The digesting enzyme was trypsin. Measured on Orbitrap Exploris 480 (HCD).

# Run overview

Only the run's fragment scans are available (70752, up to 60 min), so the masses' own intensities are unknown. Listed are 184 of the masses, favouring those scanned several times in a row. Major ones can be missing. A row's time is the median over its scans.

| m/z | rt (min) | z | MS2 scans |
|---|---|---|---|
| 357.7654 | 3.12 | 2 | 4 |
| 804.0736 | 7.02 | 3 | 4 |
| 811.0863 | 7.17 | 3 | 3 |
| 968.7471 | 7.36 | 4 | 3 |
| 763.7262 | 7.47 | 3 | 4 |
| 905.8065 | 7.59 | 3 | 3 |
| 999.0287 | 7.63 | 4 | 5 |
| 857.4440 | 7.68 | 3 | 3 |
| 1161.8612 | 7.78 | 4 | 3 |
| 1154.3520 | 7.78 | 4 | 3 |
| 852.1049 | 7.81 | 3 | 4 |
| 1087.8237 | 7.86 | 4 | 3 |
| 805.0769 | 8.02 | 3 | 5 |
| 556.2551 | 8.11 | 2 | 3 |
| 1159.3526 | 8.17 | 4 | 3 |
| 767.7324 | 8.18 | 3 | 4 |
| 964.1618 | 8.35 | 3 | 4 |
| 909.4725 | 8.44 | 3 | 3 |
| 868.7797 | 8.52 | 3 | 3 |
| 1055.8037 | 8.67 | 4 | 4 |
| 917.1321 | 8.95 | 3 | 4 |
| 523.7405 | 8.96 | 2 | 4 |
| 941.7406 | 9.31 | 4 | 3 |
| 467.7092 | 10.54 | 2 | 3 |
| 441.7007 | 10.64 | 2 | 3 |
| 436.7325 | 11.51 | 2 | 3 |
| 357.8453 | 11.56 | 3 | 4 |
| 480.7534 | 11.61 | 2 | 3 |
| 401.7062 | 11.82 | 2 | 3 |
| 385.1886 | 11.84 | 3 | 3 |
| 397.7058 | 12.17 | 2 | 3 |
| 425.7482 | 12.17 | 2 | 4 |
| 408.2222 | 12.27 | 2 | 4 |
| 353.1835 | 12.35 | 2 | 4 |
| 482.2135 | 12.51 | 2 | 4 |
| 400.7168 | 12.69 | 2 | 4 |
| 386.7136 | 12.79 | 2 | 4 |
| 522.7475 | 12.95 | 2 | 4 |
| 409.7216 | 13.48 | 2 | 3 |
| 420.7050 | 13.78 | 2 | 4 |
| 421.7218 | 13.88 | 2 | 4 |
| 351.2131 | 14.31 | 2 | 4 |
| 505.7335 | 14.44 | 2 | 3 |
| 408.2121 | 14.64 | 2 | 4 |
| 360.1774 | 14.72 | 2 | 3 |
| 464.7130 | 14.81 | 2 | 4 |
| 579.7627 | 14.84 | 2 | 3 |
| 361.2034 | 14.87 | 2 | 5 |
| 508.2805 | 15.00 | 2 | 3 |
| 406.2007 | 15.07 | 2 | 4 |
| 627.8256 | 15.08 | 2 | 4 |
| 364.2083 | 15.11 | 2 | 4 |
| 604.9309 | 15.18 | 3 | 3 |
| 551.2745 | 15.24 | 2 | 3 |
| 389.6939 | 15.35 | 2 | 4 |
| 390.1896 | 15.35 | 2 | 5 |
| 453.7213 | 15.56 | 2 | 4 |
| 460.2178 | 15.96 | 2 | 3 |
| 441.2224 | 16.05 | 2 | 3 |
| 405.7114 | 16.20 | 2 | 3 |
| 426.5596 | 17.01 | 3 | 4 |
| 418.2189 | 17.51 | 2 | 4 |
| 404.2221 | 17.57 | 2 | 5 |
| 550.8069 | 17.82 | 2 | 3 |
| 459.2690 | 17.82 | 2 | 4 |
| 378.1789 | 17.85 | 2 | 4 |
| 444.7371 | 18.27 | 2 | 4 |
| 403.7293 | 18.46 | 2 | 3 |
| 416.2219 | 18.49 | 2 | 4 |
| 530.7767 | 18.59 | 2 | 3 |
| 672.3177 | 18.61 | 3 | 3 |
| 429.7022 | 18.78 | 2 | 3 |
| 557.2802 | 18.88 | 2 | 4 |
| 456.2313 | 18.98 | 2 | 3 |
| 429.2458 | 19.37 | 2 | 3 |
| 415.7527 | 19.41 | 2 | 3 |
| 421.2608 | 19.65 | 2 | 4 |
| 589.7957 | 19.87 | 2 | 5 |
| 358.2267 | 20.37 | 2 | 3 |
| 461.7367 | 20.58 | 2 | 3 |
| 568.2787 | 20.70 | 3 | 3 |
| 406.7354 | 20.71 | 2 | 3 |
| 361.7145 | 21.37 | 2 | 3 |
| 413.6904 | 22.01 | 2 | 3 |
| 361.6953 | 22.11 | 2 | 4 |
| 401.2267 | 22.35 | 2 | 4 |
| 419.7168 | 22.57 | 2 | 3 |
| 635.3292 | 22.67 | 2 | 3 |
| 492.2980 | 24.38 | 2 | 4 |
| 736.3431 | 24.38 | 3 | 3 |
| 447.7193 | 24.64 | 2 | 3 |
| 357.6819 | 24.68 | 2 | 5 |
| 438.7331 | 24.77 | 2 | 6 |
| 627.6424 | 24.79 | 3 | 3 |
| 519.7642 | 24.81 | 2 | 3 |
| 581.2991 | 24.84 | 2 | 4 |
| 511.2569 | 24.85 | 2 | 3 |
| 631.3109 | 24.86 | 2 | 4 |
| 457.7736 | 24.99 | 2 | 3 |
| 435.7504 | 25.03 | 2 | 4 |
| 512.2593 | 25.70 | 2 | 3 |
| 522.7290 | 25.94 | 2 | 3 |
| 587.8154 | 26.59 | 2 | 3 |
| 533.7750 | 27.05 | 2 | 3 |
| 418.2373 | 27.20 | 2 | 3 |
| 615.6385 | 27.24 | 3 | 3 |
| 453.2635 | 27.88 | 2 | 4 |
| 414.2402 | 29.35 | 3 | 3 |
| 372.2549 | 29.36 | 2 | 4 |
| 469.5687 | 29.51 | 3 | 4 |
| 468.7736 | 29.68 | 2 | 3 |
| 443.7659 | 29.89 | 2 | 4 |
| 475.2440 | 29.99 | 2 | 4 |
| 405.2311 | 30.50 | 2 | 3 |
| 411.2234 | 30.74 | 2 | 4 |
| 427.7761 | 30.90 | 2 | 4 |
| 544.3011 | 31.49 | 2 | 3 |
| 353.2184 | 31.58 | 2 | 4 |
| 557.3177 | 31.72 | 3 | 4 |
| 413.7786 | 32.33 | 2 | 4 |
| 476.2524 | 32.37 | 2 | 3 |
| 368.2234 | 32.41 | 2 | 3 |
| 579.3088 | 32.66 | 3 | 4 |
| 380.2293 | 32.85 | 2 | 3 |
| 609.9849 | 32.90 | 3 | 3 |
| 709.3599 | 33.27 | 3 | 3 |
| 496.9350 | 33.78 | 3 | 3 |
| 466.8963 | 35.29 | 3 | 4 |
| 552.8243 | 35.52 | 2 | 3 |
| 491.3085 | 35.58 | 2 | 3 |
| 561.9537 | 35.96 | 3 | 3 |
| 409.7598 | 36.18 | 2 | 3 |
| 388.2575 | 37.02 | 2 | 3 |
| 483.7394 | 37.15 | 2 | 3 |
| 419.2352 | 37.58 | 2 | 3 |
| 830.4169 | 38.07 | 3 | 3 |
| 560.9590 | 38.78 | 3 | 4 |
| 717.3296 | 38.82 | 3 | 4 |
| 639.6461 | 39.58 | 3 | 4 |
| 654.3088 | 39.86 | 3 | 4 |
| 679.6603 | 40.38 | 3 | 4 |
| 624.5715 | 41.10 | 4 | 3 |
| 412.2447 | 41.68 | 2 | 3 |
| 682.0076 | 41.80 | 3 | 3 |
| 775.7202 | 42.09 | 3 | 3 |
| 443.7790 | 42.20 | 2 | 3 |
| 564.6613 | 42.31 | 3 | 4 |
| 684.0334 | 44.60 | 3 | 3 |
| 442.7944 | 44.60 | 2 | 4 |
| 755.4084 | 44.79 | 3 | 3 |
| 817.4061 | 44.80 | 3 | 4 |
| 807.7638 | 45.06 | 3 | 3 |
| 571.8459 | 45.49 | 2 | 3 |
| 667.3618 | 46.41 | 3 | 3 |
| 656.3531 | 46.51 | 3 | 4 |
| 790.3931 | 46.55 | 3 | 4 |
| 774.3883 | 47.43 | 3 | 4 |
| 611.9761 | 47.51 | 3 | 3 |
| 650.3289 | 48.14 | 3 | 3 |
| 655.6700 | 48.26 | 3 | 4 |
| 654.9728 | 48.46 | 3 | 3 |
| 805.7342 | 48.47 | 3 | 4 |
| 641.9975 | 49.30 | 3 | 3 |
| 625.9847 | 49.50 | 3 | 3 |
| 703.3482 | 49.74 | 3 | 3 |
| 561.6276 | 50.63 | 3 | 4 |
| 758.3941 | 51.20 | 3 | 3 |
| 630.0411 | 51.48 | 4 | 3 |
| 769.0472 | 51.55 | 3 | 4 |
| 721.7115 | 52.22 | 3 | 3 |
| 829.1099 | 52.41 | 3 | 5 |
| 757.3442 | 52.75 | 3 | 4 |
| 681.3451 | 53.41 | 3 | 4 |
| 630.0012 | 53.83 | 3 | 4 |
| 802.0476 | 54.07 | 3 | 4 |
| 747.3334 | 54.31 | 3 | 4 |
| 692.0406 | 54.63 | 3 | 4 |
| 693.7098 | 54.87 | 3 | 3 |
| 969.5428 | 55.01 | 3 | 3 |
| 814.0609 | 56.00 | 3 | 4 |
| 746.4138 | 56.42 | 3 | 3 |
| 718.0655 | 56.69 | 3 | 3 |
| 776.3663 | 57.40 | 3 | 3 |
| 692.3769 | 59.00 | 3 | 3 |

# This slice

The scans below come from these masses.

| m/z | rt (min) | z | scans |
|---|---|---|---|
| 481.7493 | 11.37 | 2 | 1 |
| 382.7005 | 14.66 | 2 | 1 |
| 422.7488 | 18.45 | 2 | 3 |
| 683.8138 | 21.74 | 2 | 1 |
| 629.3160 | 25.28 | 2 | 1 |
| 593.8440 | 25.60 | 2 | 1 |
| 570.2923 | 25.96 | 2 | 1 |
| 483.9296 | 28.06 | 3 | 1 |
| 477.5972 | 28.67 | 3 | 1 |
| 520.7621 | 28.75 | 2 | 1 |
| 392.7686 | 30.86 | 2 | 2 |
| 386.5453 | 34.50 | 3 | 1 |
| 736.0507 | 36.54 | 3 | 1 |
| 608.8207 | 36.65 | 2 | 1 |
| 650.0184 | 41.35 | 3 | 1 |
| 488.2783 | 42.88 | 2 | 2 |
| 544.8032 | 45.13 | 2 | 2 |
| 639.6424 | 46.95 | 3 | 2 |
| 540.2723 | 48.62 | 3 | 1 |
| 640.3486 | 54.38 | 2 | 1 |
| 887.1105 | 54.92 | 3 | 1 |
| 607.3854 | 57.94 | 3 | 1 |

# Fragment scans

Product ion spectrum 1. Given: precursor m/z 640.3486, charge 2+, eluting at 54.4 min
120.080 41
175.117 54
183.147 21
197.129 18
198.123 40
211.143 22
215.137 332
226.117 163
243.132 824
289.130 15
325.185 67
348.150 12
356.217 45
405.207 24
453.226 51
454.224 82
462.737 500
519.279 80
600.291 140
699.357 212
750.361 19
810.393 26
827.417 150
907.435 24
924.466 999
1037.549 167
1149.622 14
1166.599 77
Suggested sequence: IELPQVFFMR
Certainty: confident, 99%
Ion assignments: y7 924.466, b2 243.132, y7²⁺ 462.737, a2 215.137, y5 699.357, y8 1037.549, PQ internal 226.117, y6 827.417, y4 600.291, y7-NH3²⁺ 454.224, y8²⁺ 519.279, y9 1166.599, PQV internal 325.185, y1 175.117, y3 453.226, b3 356.217, Imm-F 120.080, PQ-CO internal 198.123, y6-NH3 810.393, y7-NH3 907.435, LP internal 211.143, LP-CO internal 183.147, PQVFFM internal 750.361, y2-NH3 289.130

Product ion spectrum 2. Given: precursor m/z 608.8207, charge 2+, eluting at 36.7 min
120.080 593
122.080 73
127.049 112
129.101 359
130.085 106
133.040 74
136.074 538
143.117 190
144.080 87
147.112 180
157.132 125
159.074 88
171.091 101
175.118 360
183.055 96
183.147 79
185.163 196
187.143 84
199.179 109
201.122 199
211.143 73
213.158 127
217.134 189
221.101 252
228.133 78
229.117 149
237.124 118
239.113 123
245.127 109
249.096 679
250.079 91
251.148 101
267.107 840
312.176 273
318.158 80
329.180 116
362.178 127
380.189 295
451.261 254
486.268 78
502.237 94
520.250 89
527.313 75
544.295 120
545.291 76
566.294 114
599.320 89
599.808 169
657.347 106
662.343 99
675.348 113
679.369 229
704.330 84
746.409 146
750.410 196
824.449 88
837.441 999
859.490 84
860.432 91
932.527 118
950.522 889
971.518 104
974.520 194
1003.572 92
Suggested sequence: EHLSALDYLR
Certainty: confident, 99%
Ion assignments: y7 837.441, y8 950.522, b2 267.107, b2-H2O 249.096, Imm-Y 136.074, y1 175.118, b3 380.189, y3 451.261, y5 679.369, LS internal 201.122, y6 750.410, precursor-H2O²⁺ 599.808, LD internal 229.117, b3-H2O 362.178, a2 239.113, y9²⁺ 544.295, y4 566.294, HL internal 251.148, y5-NH3 662.343, b5-H2O 520.250, SA internal 159.074

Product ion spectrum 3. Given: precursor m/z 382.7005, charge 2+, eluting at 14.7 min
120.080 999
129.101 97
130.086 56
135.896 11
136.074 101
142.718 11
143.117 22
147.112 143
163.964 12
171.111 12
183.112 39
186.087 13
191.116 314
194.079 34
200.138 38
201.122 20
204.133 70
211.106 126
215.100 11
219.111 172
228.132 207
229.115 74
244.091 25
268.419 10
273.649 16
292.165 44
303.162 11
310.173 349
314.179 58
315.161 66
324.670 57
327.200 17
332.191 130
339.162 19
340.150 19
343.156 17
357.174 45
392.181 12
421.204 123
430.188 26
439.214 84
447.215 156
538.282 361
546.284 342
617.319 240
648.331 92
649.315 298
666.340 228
Suggested sequence: FAVDQGK
Certainty: confident, 99%
Ion assignments: Imm-F 120.080, y5 546.284, a2 191.116, y6 617.319, b2 219.111, y4 447.215, y1 147.112, y3 332.191, y1-H2O 129.101, y2 204.133, y3-NH3 315.161, y3-H2O 314.179, y1-NH3 130.086, y4-NH3 430.188, DQ internal 244.091, AV-CO internal 143.117, VDQ internal 343.156, y5²⁺ 273.649, QG internal 186.087, AV internal 171.111, VD internal 215.100

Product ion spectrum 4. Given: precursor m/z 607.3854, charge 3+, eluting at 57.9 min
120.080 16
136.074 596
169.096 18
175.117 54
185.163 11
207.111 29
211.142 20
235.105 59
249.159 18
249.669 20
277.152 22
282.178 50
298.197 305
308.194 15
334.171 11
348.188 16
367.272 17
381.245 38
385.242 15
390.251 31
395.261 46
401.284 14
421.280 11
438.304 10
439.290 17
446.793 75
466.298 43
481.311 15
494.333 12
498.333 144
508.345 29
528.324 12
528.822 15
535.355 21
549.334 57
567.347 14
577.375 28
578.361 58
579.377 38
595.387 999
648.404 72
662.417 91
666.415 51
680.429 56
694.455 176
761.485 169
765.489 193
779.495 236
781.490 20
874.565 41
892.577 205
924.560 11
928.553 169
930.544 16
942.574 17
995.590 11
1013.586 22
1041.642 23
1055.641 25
Suggested sequence: IPAIIATVIYAVPPLIR
Certainty: confident, 99%
Ion assignments: y5 595.387, Imm-Y 136.074, y5²⁺ 298.197, b8 779.495, b9 892.577, y7 765.489, y6 694.455, y8 928.553, b8-H2O 761.485, y4 498.333, b7-H2O 662.417, YA internal 235.105, y5-NH3 578.361, b7 680.429, y1 175.117, b3 282.178, b4 395.261, PAIIA internal 466.298, b9-H2O 874.565, b6 579.377, b5 508.345, YA-CO internal 207.111, b10 1055.641, y9 1041.642, IY internal 277.152, b2 211.142, y4²⁺ 249.669, PA internal 169.096, IY-CO internal 249.159, IYA internal 348.188, IATV internal 385.242, PPL internal 308.194, y4-NH3 481.311, PAIIAT internal 567.347, y3 401.284, PPLI internal 421.280, YAV internal 334.171

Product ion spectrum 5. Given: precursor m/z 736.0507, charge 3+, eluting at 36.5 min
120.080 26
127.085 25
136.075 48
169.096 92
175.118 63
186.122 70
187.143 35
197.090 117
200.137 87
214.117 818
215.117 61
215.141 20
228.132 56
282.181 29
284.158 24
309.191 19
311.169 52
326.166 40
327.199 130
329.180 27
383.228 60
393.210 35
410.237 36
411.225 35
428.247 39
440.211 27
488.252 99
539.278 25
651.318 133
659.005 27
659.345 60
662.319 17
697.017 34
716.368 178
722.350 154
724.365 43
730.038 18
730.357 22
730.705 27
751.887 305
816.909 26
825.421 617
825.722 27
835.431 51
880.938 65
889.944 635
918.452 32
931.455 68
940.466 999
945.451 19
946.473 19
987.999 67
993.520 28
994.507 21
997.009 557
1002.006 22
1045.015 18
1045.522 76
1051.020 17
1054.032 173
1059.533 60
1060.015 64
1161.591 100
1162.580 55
Suggested sequence: VNLTEFANRPAGTLAYGQQR
Certainty: confident, 99%
Ion assignments: y17²⁺ 940.466, b2 214.117, y16²⁺ 889.944, y15²⁺ 825.421, y18²⁺ 997.009, y14²⁺ 751.887, y13²⁺ 716.368, y19²⁺ 1054.032, y6 722.350, y5 651.318, b3 327.199, b2-NH3 197.090, y11 1161.591, y4 488.252, PA internal 169.096, NL-CO internal 200.137, b9 1045.522, a2 186.122, y17-H2O²⁺ 931.455, y18-H2O²⁺ 987.999, y16-H2O²⁺ 880.938, y1 175.118, y12²⁺ 659.345, NL internal 228.132, NLT-H2O internal 311.169, y7 835.431, Imm-Y 136.075, y5²⁺ 326.166, b4 428.247, b4-H2O 410.237, b4-NH3 411.225, NLT internal 329.180, Imm-F 120.080, y15-NH3²⁺ 816.909, b5-H2O 539.278, b3-H2O 309.191, precursor-H2O³⁺ 730.038, y19-H2O²⁺ 1045.015

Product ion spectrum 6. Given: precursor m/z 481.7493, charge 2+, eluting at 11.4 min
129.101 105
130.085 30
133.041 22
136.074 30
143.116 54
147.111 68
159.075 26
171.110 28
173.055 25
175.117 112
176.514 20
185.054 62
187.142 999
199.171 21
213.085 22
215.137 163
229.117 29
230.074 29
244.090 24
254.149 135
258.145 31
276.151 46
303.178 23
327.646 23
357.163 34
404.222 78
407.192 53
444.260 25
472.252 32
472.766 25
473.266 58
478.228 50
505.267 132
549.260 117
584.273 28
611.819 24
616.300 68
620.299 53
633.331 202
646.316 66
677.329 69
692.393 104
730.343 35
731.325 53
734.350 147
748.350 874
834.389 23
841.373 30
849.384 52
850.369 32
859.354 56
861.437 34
Suggested sequence: TLDQTTQR
Certainty: confident, 99%
Ion assignments: a2 187.142, y6 748.350, y5 633.331, b2 215.137, y4 505.267, y1 175.117, y3 404.222, y5-NH3 616.300, y6-NH3 731.325, y6-H2O 730.343, y7 861.437, LD internal 229.117, DQ internal 244.090, y2 303.178

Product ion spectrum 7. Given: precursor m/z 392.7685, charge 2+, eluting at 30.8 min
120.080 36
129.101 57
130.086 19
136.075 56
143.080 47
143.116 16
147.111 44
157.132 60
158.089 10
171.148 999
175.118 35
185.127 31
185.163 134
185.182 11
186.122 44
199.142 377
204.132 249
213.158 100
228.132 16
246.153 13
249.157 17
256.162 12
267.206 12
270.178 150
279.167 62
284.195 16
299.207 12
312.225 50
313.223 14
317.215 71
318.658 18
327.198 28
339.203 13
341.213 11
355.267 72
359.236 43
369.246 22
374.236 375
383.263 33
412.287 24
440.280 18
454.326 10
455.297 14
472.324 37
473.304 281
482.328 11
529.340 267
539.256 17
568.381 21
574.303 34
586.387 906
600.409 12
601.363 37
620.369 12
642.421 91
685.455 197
Suggested sequence: VVLVGLGK
Certainty: confident, 99%
Ion assignments: a2 171.148, y6 586.387, b2 199.142, y4 374.236, y5 473.304, y2 204.132, y7 685.455, LVG internal 270.178, VL-CO internal 185.163, VL internal 213.158, y3 317.215, y1-H2O 129.101, b3 312.225, y1 147.111, y2-H2O 186.122, LVGL internal 383.263, VGLG internal 327.198, VLVG internal 369.246, y1-NH3 130.086, GLG internal 228.132, y3-H2O 299.207

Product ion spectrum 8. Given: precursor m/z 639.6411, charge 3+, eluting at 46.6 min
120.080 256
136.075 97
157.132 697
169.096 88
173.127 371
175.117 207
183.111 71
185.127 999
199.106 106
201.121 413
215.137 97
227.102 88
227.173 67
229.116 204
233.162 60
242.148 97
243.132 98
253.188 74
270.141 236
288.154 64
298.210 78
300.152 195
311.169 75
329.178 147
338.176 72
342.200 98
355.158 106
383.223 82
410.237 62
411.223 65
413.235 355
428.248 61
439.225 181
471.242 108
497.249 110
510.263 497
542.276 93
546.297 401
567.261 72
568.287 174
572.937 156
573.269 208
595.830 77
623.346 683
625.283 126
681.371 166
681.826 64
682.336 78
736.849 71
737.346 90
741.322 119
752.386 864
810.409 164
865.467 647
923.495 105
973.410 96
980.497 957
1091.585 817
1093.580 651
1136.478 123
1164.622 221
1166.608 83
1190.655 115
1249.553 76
Suggested sequence: LSPEQILYTMNHAEDR
Certainty: probable, 90%
Ion assignments: b2 201.121, a2 173.127, y14³⁺ 13C 573.269, y1 175.117, y14³⁺ 572.937, y10²⁺ 625.283, y9 1136.478, y6 741.322, Imm-Y 136.075, y8 973.410, y12-NH3²⁺ 737.346, y10 1249.553, b2-H2O 183.111, y12-H2O²⁺ 736.849, y11²⁺ 681.826
Probably co-isolated: LALDIEIATYR/2 at m/z 639.36, with b2 185.127, b3 298.210, b4 413.235, y3 439.225, y4 510.263, y5 623.346, y6 752.386, y7 865.467, y8 980.497, y9 1093.580, y10 1164.622

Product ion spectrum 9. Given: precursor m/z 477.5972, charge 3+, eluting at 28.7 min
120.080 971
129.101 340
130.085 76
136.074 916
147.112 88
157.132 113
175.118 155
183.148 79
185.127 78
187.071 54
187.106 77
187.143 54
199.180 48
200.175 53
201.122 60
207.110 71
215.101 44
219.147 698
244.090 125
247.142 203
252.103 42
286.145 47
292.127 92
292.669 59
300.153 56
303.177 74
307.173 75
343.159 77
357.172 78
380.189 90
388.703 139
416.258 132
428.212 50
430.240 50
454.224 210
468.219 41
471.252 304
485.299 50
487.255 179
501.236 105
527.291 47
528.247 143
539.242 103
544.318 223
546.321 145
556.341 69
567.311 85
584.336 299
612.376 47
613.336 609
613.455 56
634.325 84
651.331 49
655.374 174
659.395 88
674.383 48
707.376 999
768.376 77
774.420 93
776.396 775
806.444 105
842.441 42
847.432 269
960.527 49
Suggested sequence: KVDQLAYLT[-18.0106]NQR
Certainty: likely, 70%
Ion assignments: Imm-Y 136.074, y6 776.396, y5 613.336, b4 471.252, b5 584.336, y7 847.432, b4-NH3 454.224, b6 655.374, y1 175.118, y6²⁺ 388.703, y6-NH3²⁺ 380.189, b5-NH3 567.311, DQL internal 357.172, VDQ internal 343.159, y5²⁺ 307.173, y2 303.177, a5 556.341, b5²⁺ 292.669, a2 200.175, DQLA internal 428.212, y8 960.527, y2-NH3 286.145

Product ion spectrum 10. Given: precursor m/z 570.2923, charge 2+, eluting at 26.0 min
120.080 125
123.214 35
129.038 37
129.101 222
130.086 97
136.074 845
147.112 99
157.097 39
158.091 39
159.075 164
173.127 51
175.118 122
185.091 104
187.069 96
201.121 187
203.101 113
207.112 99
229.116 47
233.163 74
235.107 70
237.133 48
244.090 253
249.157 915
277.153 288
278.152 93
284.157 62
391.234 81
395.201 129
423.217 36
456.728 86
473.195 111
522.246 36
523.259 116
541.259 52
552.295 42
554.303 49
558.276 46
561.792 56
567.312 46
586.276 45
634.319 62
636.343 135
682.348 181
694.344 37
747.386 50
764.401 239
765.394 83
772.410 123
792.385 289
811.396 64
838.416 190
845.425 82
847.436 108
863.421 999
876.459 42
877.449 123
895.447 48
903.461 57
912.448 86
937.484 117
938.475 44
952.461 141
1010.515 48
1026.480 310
Suggested sequence: IYAGTNEIMK
Certainty: confident, 99%
Ion assignments: y8 863.421, a2 249.157, Imm-Y 136.074, y9 1026.480, y7 792.385, b2 277.153, y1-H2O 129.101, GT internal 159.075, YA-CO internal 207.112, y1 147.112, y1-NH3 130.086, y2 278.152, y3 391.234, YA internal 235.107, y5 634.319
Probably co-isolated: DAGMQLQGYR/2 at m/z 569.77, with y1 175.118, b2 187.069, b3 244.090, y3 395.201, y4 523.259, y5 636.343, y6 764.401, y8 952.461

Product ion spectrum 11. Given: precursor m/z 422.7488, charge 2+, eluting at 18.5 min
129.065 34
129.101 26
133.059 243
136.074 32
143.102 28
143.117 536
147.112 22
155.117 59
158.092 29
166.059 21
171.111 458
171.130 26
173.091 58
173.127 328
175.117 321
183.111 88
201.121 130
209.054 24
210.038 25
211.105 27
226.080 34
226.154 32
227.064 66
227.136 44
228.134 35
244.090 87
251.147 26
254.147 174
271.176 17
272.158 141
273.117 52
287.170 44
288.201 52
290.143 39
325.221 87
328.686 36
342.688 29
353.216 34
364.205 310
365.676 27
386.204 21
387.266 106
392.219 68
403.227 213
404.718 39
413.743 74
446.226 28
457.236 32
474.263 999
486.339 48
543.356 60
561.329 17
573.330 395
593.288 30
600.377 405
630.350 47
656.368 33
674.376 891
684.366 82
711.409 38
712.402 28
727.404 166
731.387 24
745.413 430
Suggested sequence: VATVAIDR
Certainty: confident, 99%
Ion assignments: y4 474.263, y6 674.376, a2 143.117, b2 171.111, y7 745.413, y5 573.330, TV-CO internal 173.127, y1 175.117, y7-H2O²⁺ 364.205, y3 403.227, b3-H2O 254.147, y7-H2O 727.404, b3 272.158, TV internal 201.121, TV-H2O internal 183.111, precursor-H2O²⁺ 413.743, AT internal 173.091, y2-NH3 273.117, y5²⁺ 287.170, y2 290.143, y6-H2O²⁺ 328.686, b4-H2O 353.216, y6-H2O 656.368, y4-NH3 457.236, y1-NH3 158.092, y3-NH3 386.204

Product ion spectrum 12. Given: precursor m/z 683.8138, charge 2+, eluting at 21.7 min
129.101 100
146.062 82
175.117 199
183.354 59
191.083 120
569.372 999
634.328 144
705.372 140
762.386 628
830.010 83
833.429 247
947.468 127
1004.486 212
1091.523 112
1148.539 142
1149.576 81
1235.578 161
Suggested sequence: MSGSGNAGATNMLR
Certainty: confident, 99%
Ion assignments: y7 762.386, y8 833.429, y10 1004.486, y1 175.117, y13 1235.578, y5 634.328, y12 1148.539, y6 705.372, y9 947.468, a2 191.083, y11 1091.523

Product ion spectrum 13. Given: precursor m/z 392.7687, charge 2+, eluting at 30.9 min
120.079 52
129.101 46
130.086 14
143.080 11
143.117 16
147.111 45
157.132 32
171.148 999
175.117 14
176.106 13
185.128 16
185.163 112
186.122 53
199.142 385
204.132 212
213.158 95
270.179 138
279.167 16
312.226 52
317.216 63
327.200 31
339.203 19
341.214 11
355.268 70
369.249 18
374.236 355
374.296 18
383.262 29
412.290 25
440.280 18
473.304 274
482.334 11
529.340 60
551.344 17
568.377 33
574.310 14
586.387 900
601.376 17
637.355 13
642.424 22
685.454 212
Same precursor as scan 7 and at about the same time. The peaks in common include scan 7's b3, y1, y2, y3, y4, y5, y6 and y7.
Suggested sequence: VVLVGLGK
Certainty: confident, 99%
Ion assignments: a2 171.148, y6 586.387, b2 199.142, y4 374.236, y5 473.304, y2 204.132, y7 685.454, LVG internal 270.179, VL-CO internal 185.163, VL internal 213.158, y3 317.216, y2-H2O 186.122, b3 312.226, y1-H2O 129.101, y1 147.111, VGLG internal 327.200, LVGL internal 383.262, VLVG internal 369.249, y1-NH3 130.086

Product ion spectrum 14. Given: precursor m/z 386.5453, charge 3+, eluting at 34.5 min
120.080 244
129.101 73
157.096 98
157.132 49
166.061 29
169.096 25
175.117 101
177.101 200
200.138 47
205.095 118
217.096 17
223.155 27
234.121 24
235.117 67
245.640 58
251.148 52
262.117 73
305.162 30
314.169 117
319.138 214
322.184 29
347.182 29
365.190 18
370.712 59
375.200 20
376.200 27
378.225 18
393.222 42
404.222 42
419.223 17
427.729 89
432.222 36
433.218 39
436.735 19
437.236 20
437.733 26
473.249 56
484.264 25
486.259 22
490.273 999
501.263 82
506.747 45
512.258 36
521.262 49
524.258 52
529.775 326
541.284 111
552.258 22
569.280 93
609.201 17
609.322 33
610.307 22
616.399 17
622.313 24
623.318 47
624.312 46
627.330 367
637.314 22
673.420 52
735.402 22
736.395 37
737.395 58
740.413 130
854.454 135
Suggested sequence: VGFNLHPAFR
Certainty: confident, 99%
Ion assignments: y4 490.273, y5 627.330, y9²⁺ 529.775, Imm-F 120.080, GFN internal 319.138, GF-CO internal 177.101, y7 854.454, y6 740.413, GF internal 205.095, y5²⁺ 314.169, y1 175.117, b2 157.096, y7²⁺ 427.729, y8²⁺ 501.263, FN internal 262.117, a2 129.101, HP internal 235.117, y6²⁺ 370.712, y4²⁺ 245.640, y4-NH3 473.249, LH internal 251.148, y9-NH3²⁺ 521.262, y3 393.222, GFNL internal 432.222, FNLH internal 512.258, y2 322.184, LH-CO internal 223.155, PA internal 169.096, FN-CO internal 234.121, y5-NH3 610.307, FNL internal 375.200, NLH internal 365.190, y7-NH3²⁺ 419.223

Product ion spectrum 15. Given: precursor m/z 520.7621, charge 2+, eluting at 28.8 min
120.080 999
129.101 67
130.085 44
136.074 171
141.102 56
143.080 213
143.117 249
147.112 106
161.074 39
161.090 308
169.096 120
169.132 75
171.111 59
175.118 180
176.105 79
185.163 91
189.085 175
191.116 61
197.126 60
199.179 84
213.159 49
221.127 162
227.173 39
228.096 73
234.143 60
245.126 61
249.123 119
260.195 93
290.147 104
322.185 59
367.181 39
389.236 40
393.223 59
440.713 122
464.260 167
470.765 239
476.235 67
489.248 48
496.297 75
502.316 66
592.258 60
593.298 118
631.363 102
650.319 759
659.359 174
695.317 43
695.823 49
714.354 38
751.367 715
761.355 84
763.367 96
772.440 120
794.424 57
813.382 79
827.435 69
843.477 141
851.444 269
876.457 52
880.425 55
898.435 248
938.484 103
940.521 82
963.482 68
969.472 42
Suggested sequence: AAFTGEAAFR
Certainty: confident, 99%
Ion assignments: Imm-F 120.080, y6 650.319, y7 751.367, y8 898.435, b2 143.080, y1 175.118, y4 464.260, FT-CO internal 221.127, y8-H2O²⁺ 440.713, FT internal 249.123, y5 593.298, b3 290.147, y9-H2O²⁺ 476.235, y2 322.185, y3 393.223, y8-H2O 880.425, y9 969.472, y7-H2O²⁺ 367.181

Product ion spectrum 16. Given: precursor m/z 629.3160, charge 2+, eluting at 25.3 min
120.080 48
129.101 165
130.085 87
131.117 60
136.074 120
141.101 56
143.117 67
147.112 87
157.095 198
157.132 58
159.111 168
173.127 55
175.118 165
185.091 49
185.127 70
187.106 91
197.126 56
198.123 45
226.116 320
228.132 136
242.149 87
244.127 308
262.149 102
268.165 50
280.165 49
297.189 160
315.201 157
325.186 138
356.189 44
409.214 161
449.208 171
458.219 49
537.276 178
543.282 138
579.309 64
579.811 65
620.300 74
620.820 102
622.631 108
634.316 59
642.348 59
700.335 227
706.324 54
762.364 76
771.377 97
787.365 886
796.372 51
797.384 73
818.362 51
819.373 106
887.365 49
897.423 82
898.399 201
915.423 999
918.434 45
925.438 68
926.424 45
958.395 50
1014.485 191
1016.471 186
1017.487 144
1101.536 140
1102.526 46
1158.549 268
Suggested sequence: VGSVQSYQFSR
Certainty: confident, 99%
Ion assignments: y7 915.423, y6 787.365, b3-H2O 226.116, b3 244.127, y10 1158.549, y5 700.335, y7-NH3 898.399, b2 157.095, y8 1014.485, y4 537.276, y7-H2O²⁺ 449.208, SV-CO internal 159.111, y1 175.118, a2 129.101, y3 409.214, y9 1101.536, b4-H2O 325.186, VQ internal 228.132, Imm-Y 136.074, y2 262.149, SV internal 187.106, y7-H2O 897.423, precursor-H2O²⁺ 620.300, y7²⁺ 458.219, Imm-F 120.080

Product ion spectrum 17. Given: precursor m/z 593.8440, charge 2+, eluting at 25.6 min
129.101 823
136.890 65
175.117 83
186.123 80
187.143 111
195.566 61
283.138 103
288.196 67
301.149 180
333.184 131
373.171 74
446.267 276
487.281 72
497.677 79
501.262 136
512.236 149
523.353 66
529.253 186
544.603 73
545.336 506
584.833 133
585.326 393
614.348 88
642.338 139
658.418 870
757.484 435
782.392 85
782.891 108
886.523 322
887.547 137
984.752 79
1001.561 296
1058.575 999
Suggested sequence: KGDEVIVLTGR
Certainty: confident, 99%
Ion assignments: y10 1058.575, y6 658.418, y5 545.336, y7 757.484, precursor-NH3²⁺ 585.326, y8 886.523, y9 1001.561, y4 446.267, b5 529.253, b3 301.149, b5-NH3 512.236, b6 642.338, a5 501.262, precursor-H2O²⁺ 584.833, y3 333.184, b3-H2O 283.138, a6 614.348, y1 175.117, b2 186.123

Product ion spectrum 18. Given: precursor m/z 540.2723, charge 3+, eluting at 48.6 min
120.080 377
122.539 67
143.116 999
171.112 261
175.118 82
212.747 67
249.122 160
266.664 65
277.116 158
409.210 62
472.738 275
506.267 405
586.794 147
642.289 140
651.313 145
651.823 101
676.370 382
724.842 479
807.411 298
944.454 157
Suggested sequence: AVFELDHMGLPFSR
Certainty: confident, 99%
Ion assignments: a2 143.116, y12²⁺ 724.842, y4 506.267, y6 676.370, Imm-F 120.080, y7 807.411, y8²⁺ 472.738, b2 171.112, FE-CO internal 249.122, FE internal 277.116, y10²⁺ 586.794, y11²⁺ 651.313, y1 175.118

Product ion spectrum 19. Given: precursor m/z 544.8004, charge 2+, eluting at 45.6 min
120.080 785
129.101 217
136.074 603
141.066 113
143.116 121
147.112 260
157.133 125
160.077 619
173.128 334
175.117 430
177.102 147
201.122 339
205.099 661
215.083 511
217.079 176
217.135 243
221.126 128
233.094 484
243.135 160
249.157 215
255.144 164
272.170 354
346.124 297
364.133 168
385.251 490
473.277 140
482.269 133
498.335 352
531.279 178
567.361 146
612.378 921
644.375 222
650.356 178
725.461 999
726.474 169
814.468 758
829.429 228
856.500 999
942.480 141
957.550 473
Suggested sequence: MTMLNILPR
Certainty: confident, 99%
Ion assignments: y6 725.461, y7 856.500, y5 612.378, a2 205.099, b2-H2O 215.083, y3 385.251, b2 233.094, y8 957.550, y1 175.117, y2 272.170, y4 498.335, b3-H2O 346.124, b3 364.133, y2-NH3 255.144

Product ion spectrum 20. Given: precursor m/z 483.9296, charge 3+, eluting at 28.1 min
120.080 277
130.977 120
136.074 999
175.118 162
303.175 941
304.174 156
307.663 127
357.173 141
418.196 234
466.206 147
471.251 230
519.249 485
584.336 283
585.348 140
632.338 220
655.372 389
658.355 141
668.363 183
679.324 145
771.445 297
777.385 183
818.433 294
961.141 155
Suggested sequence: KVDQLAYLTN[+0.9840]QR
Certainty: confident, 98%
Ion assignments: Imm-Y 136.074, y2 303.175, y4 519.249, b6 655.372, b7 818.433, b5 584.336, y3 418.196, b4 471.251, y5 632.338, y6-H2O 777.385, y1 175.118, DQL internal 357.173, y5-H2O²⁺ 307.663

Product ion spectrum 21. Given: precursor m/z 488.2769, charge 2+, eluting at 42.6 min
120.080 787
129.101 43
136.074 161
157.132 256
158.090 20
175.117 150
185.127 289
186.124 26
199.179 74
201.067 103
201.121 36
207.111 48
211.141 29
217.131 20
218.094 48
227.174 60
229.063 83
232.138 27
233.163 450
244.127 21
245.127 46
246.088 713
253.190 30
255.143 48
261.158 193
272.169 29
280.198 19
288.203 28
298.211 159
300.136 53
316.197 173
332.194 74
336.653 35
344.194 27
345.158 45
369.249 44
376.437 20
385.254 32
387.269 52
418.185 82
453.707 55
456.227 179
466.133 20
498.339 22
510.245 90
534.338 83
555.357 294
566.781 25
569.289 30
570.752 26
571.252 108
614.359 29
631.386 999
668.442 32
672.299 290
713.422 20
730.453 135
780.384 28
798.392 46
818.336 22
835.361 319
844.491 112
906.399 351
Suggested sequence: MNVPFVLR
Certainty: confident, 99%
Ion assignments: y5 631.386, Imm-F 120.080, b2 246.088, y5²⁺ 316.197, y1 175.117, y6 730.453, y7 844.491, b2-NH3 229.063, y4 534.338, y3 387.269, a2 218.094, PF internal 245.127, b3 345.158, y5-NH3 614.359, y2 288.203, VPF internal 344.194, y6-NH3 713.422, PF-CO internal 217.131, y1-NH3 158.090
Probably co-isolated: FLALLAYTDSHGR/3 at m/z 488.59, with y2 232.138, b2 261.158, b3 332.194, y4 456.227, y5 571.252, y6 672.299, y7 835.361, y8 906.399

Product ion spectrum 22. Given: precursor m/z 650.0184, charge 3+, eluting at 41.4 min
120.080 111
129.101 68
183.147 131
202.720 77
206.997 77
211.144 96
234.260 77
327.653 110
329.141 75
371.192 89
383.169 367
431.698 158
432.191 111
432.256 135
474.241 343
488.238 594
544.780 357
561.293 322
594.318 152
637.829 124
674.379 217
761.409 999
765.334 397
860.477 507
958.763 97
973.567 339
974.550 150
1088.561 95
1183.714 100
Suggested sequence: FSHQHQPLLVSLESLGR
Certainty: confident, 99%
Ion assignments: y7 761.409, b8²⁺ 488.238, y8 860.477, b6 765.334, b6²⁺ 383.169, b9²⁺ 544.780, y9 973.567, y5 561.293, y6 674.379, b7²⁺ 431.698, b10²⁺ 594.318, y4 432.256, PL-CO internal 183.147, b11²⁺ 637.829, Imm-F 120.080, y11 1183.714, PL internal 211.144, b9 1088.561

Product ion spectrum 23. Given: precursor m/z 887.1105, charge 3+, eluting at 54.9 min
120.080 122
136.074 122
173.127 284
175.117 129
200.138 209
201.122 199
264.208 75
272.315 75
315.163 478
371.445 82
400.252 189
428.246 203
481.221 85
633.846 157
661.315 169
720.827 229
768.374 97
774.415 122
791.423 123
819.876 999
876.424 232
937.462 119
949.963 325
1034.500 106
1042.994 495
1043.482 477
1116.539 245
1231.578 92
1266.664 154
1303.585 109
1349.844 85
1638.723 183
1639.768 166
Suggested sequence: SLNIFWFLPTHGDGHYLGTAEGAR
Certainty: confident, 99%
Ion assignments: y16²⁺ 819.876, y19²⁺ 1042.994, b3 315.163, y18²⁺ 949.963, a2 173.127, y20²⁺ 1116.539, y17²⁺ 876.424, y14²⁺ 720.827, b4 428.246, b2 201.122, a4 400.252, y16 1638.723, y7 661.315, y1 175.117, Imm-Y 136.074, y8 774.415, Imm-F 120.080, y9 937.462, y13 1303.585, FWF internal 481.221

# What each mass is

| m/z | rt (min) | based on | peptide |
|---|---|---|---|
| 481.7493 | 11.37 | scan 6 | TLDQTTQR |
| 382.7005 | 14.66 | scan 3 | FAVDQGK |
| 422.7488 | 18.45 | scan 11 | VATVAIDR |
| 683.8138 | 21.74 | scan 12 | MSGSGNAGATNMLR |
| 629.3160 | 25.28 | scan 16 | VGSVQSYQFSR |
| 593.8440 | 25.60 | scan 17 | KGDEVIVLTGR |
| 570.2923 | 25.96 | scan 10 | IYAGTNEIMK |
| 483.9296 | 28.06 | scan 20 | KVDQLAYLTN[+0.9840]QR |
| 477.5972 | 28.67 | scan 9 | KVDQLAYLT[-18.0106]NQR (uncertain) |
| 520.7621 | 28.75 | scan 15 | AAFTGEAAFR |
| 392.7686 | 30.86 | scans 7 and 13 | VVLVGLGK |
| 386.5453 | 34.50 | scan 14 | VGFNLHPAFR |
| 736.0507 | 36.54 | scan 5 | VNLTEFANRPAGTLAYGQQR |
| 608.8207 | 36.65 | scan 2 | EHLSALDYLR |
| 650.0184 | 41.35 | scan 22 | FSHQHQPLLVSLESLGR |
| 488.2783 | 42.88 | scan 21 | MNVPFVLR |
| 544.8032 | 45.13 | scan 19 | MTMLNILPR |
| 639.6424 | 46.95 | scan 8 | LSPEQILYTMNHAEDR |
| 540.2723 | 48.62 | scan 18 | AVFELDHMGLPFSR |
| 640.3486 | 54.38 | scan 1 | IELPQVFFMR |
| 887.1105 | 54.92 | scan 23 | SLNIFWFLPTHGDGHYLGTAEGAR |
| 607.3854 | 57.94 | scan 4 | IPAIIATVIYAVPPLIR |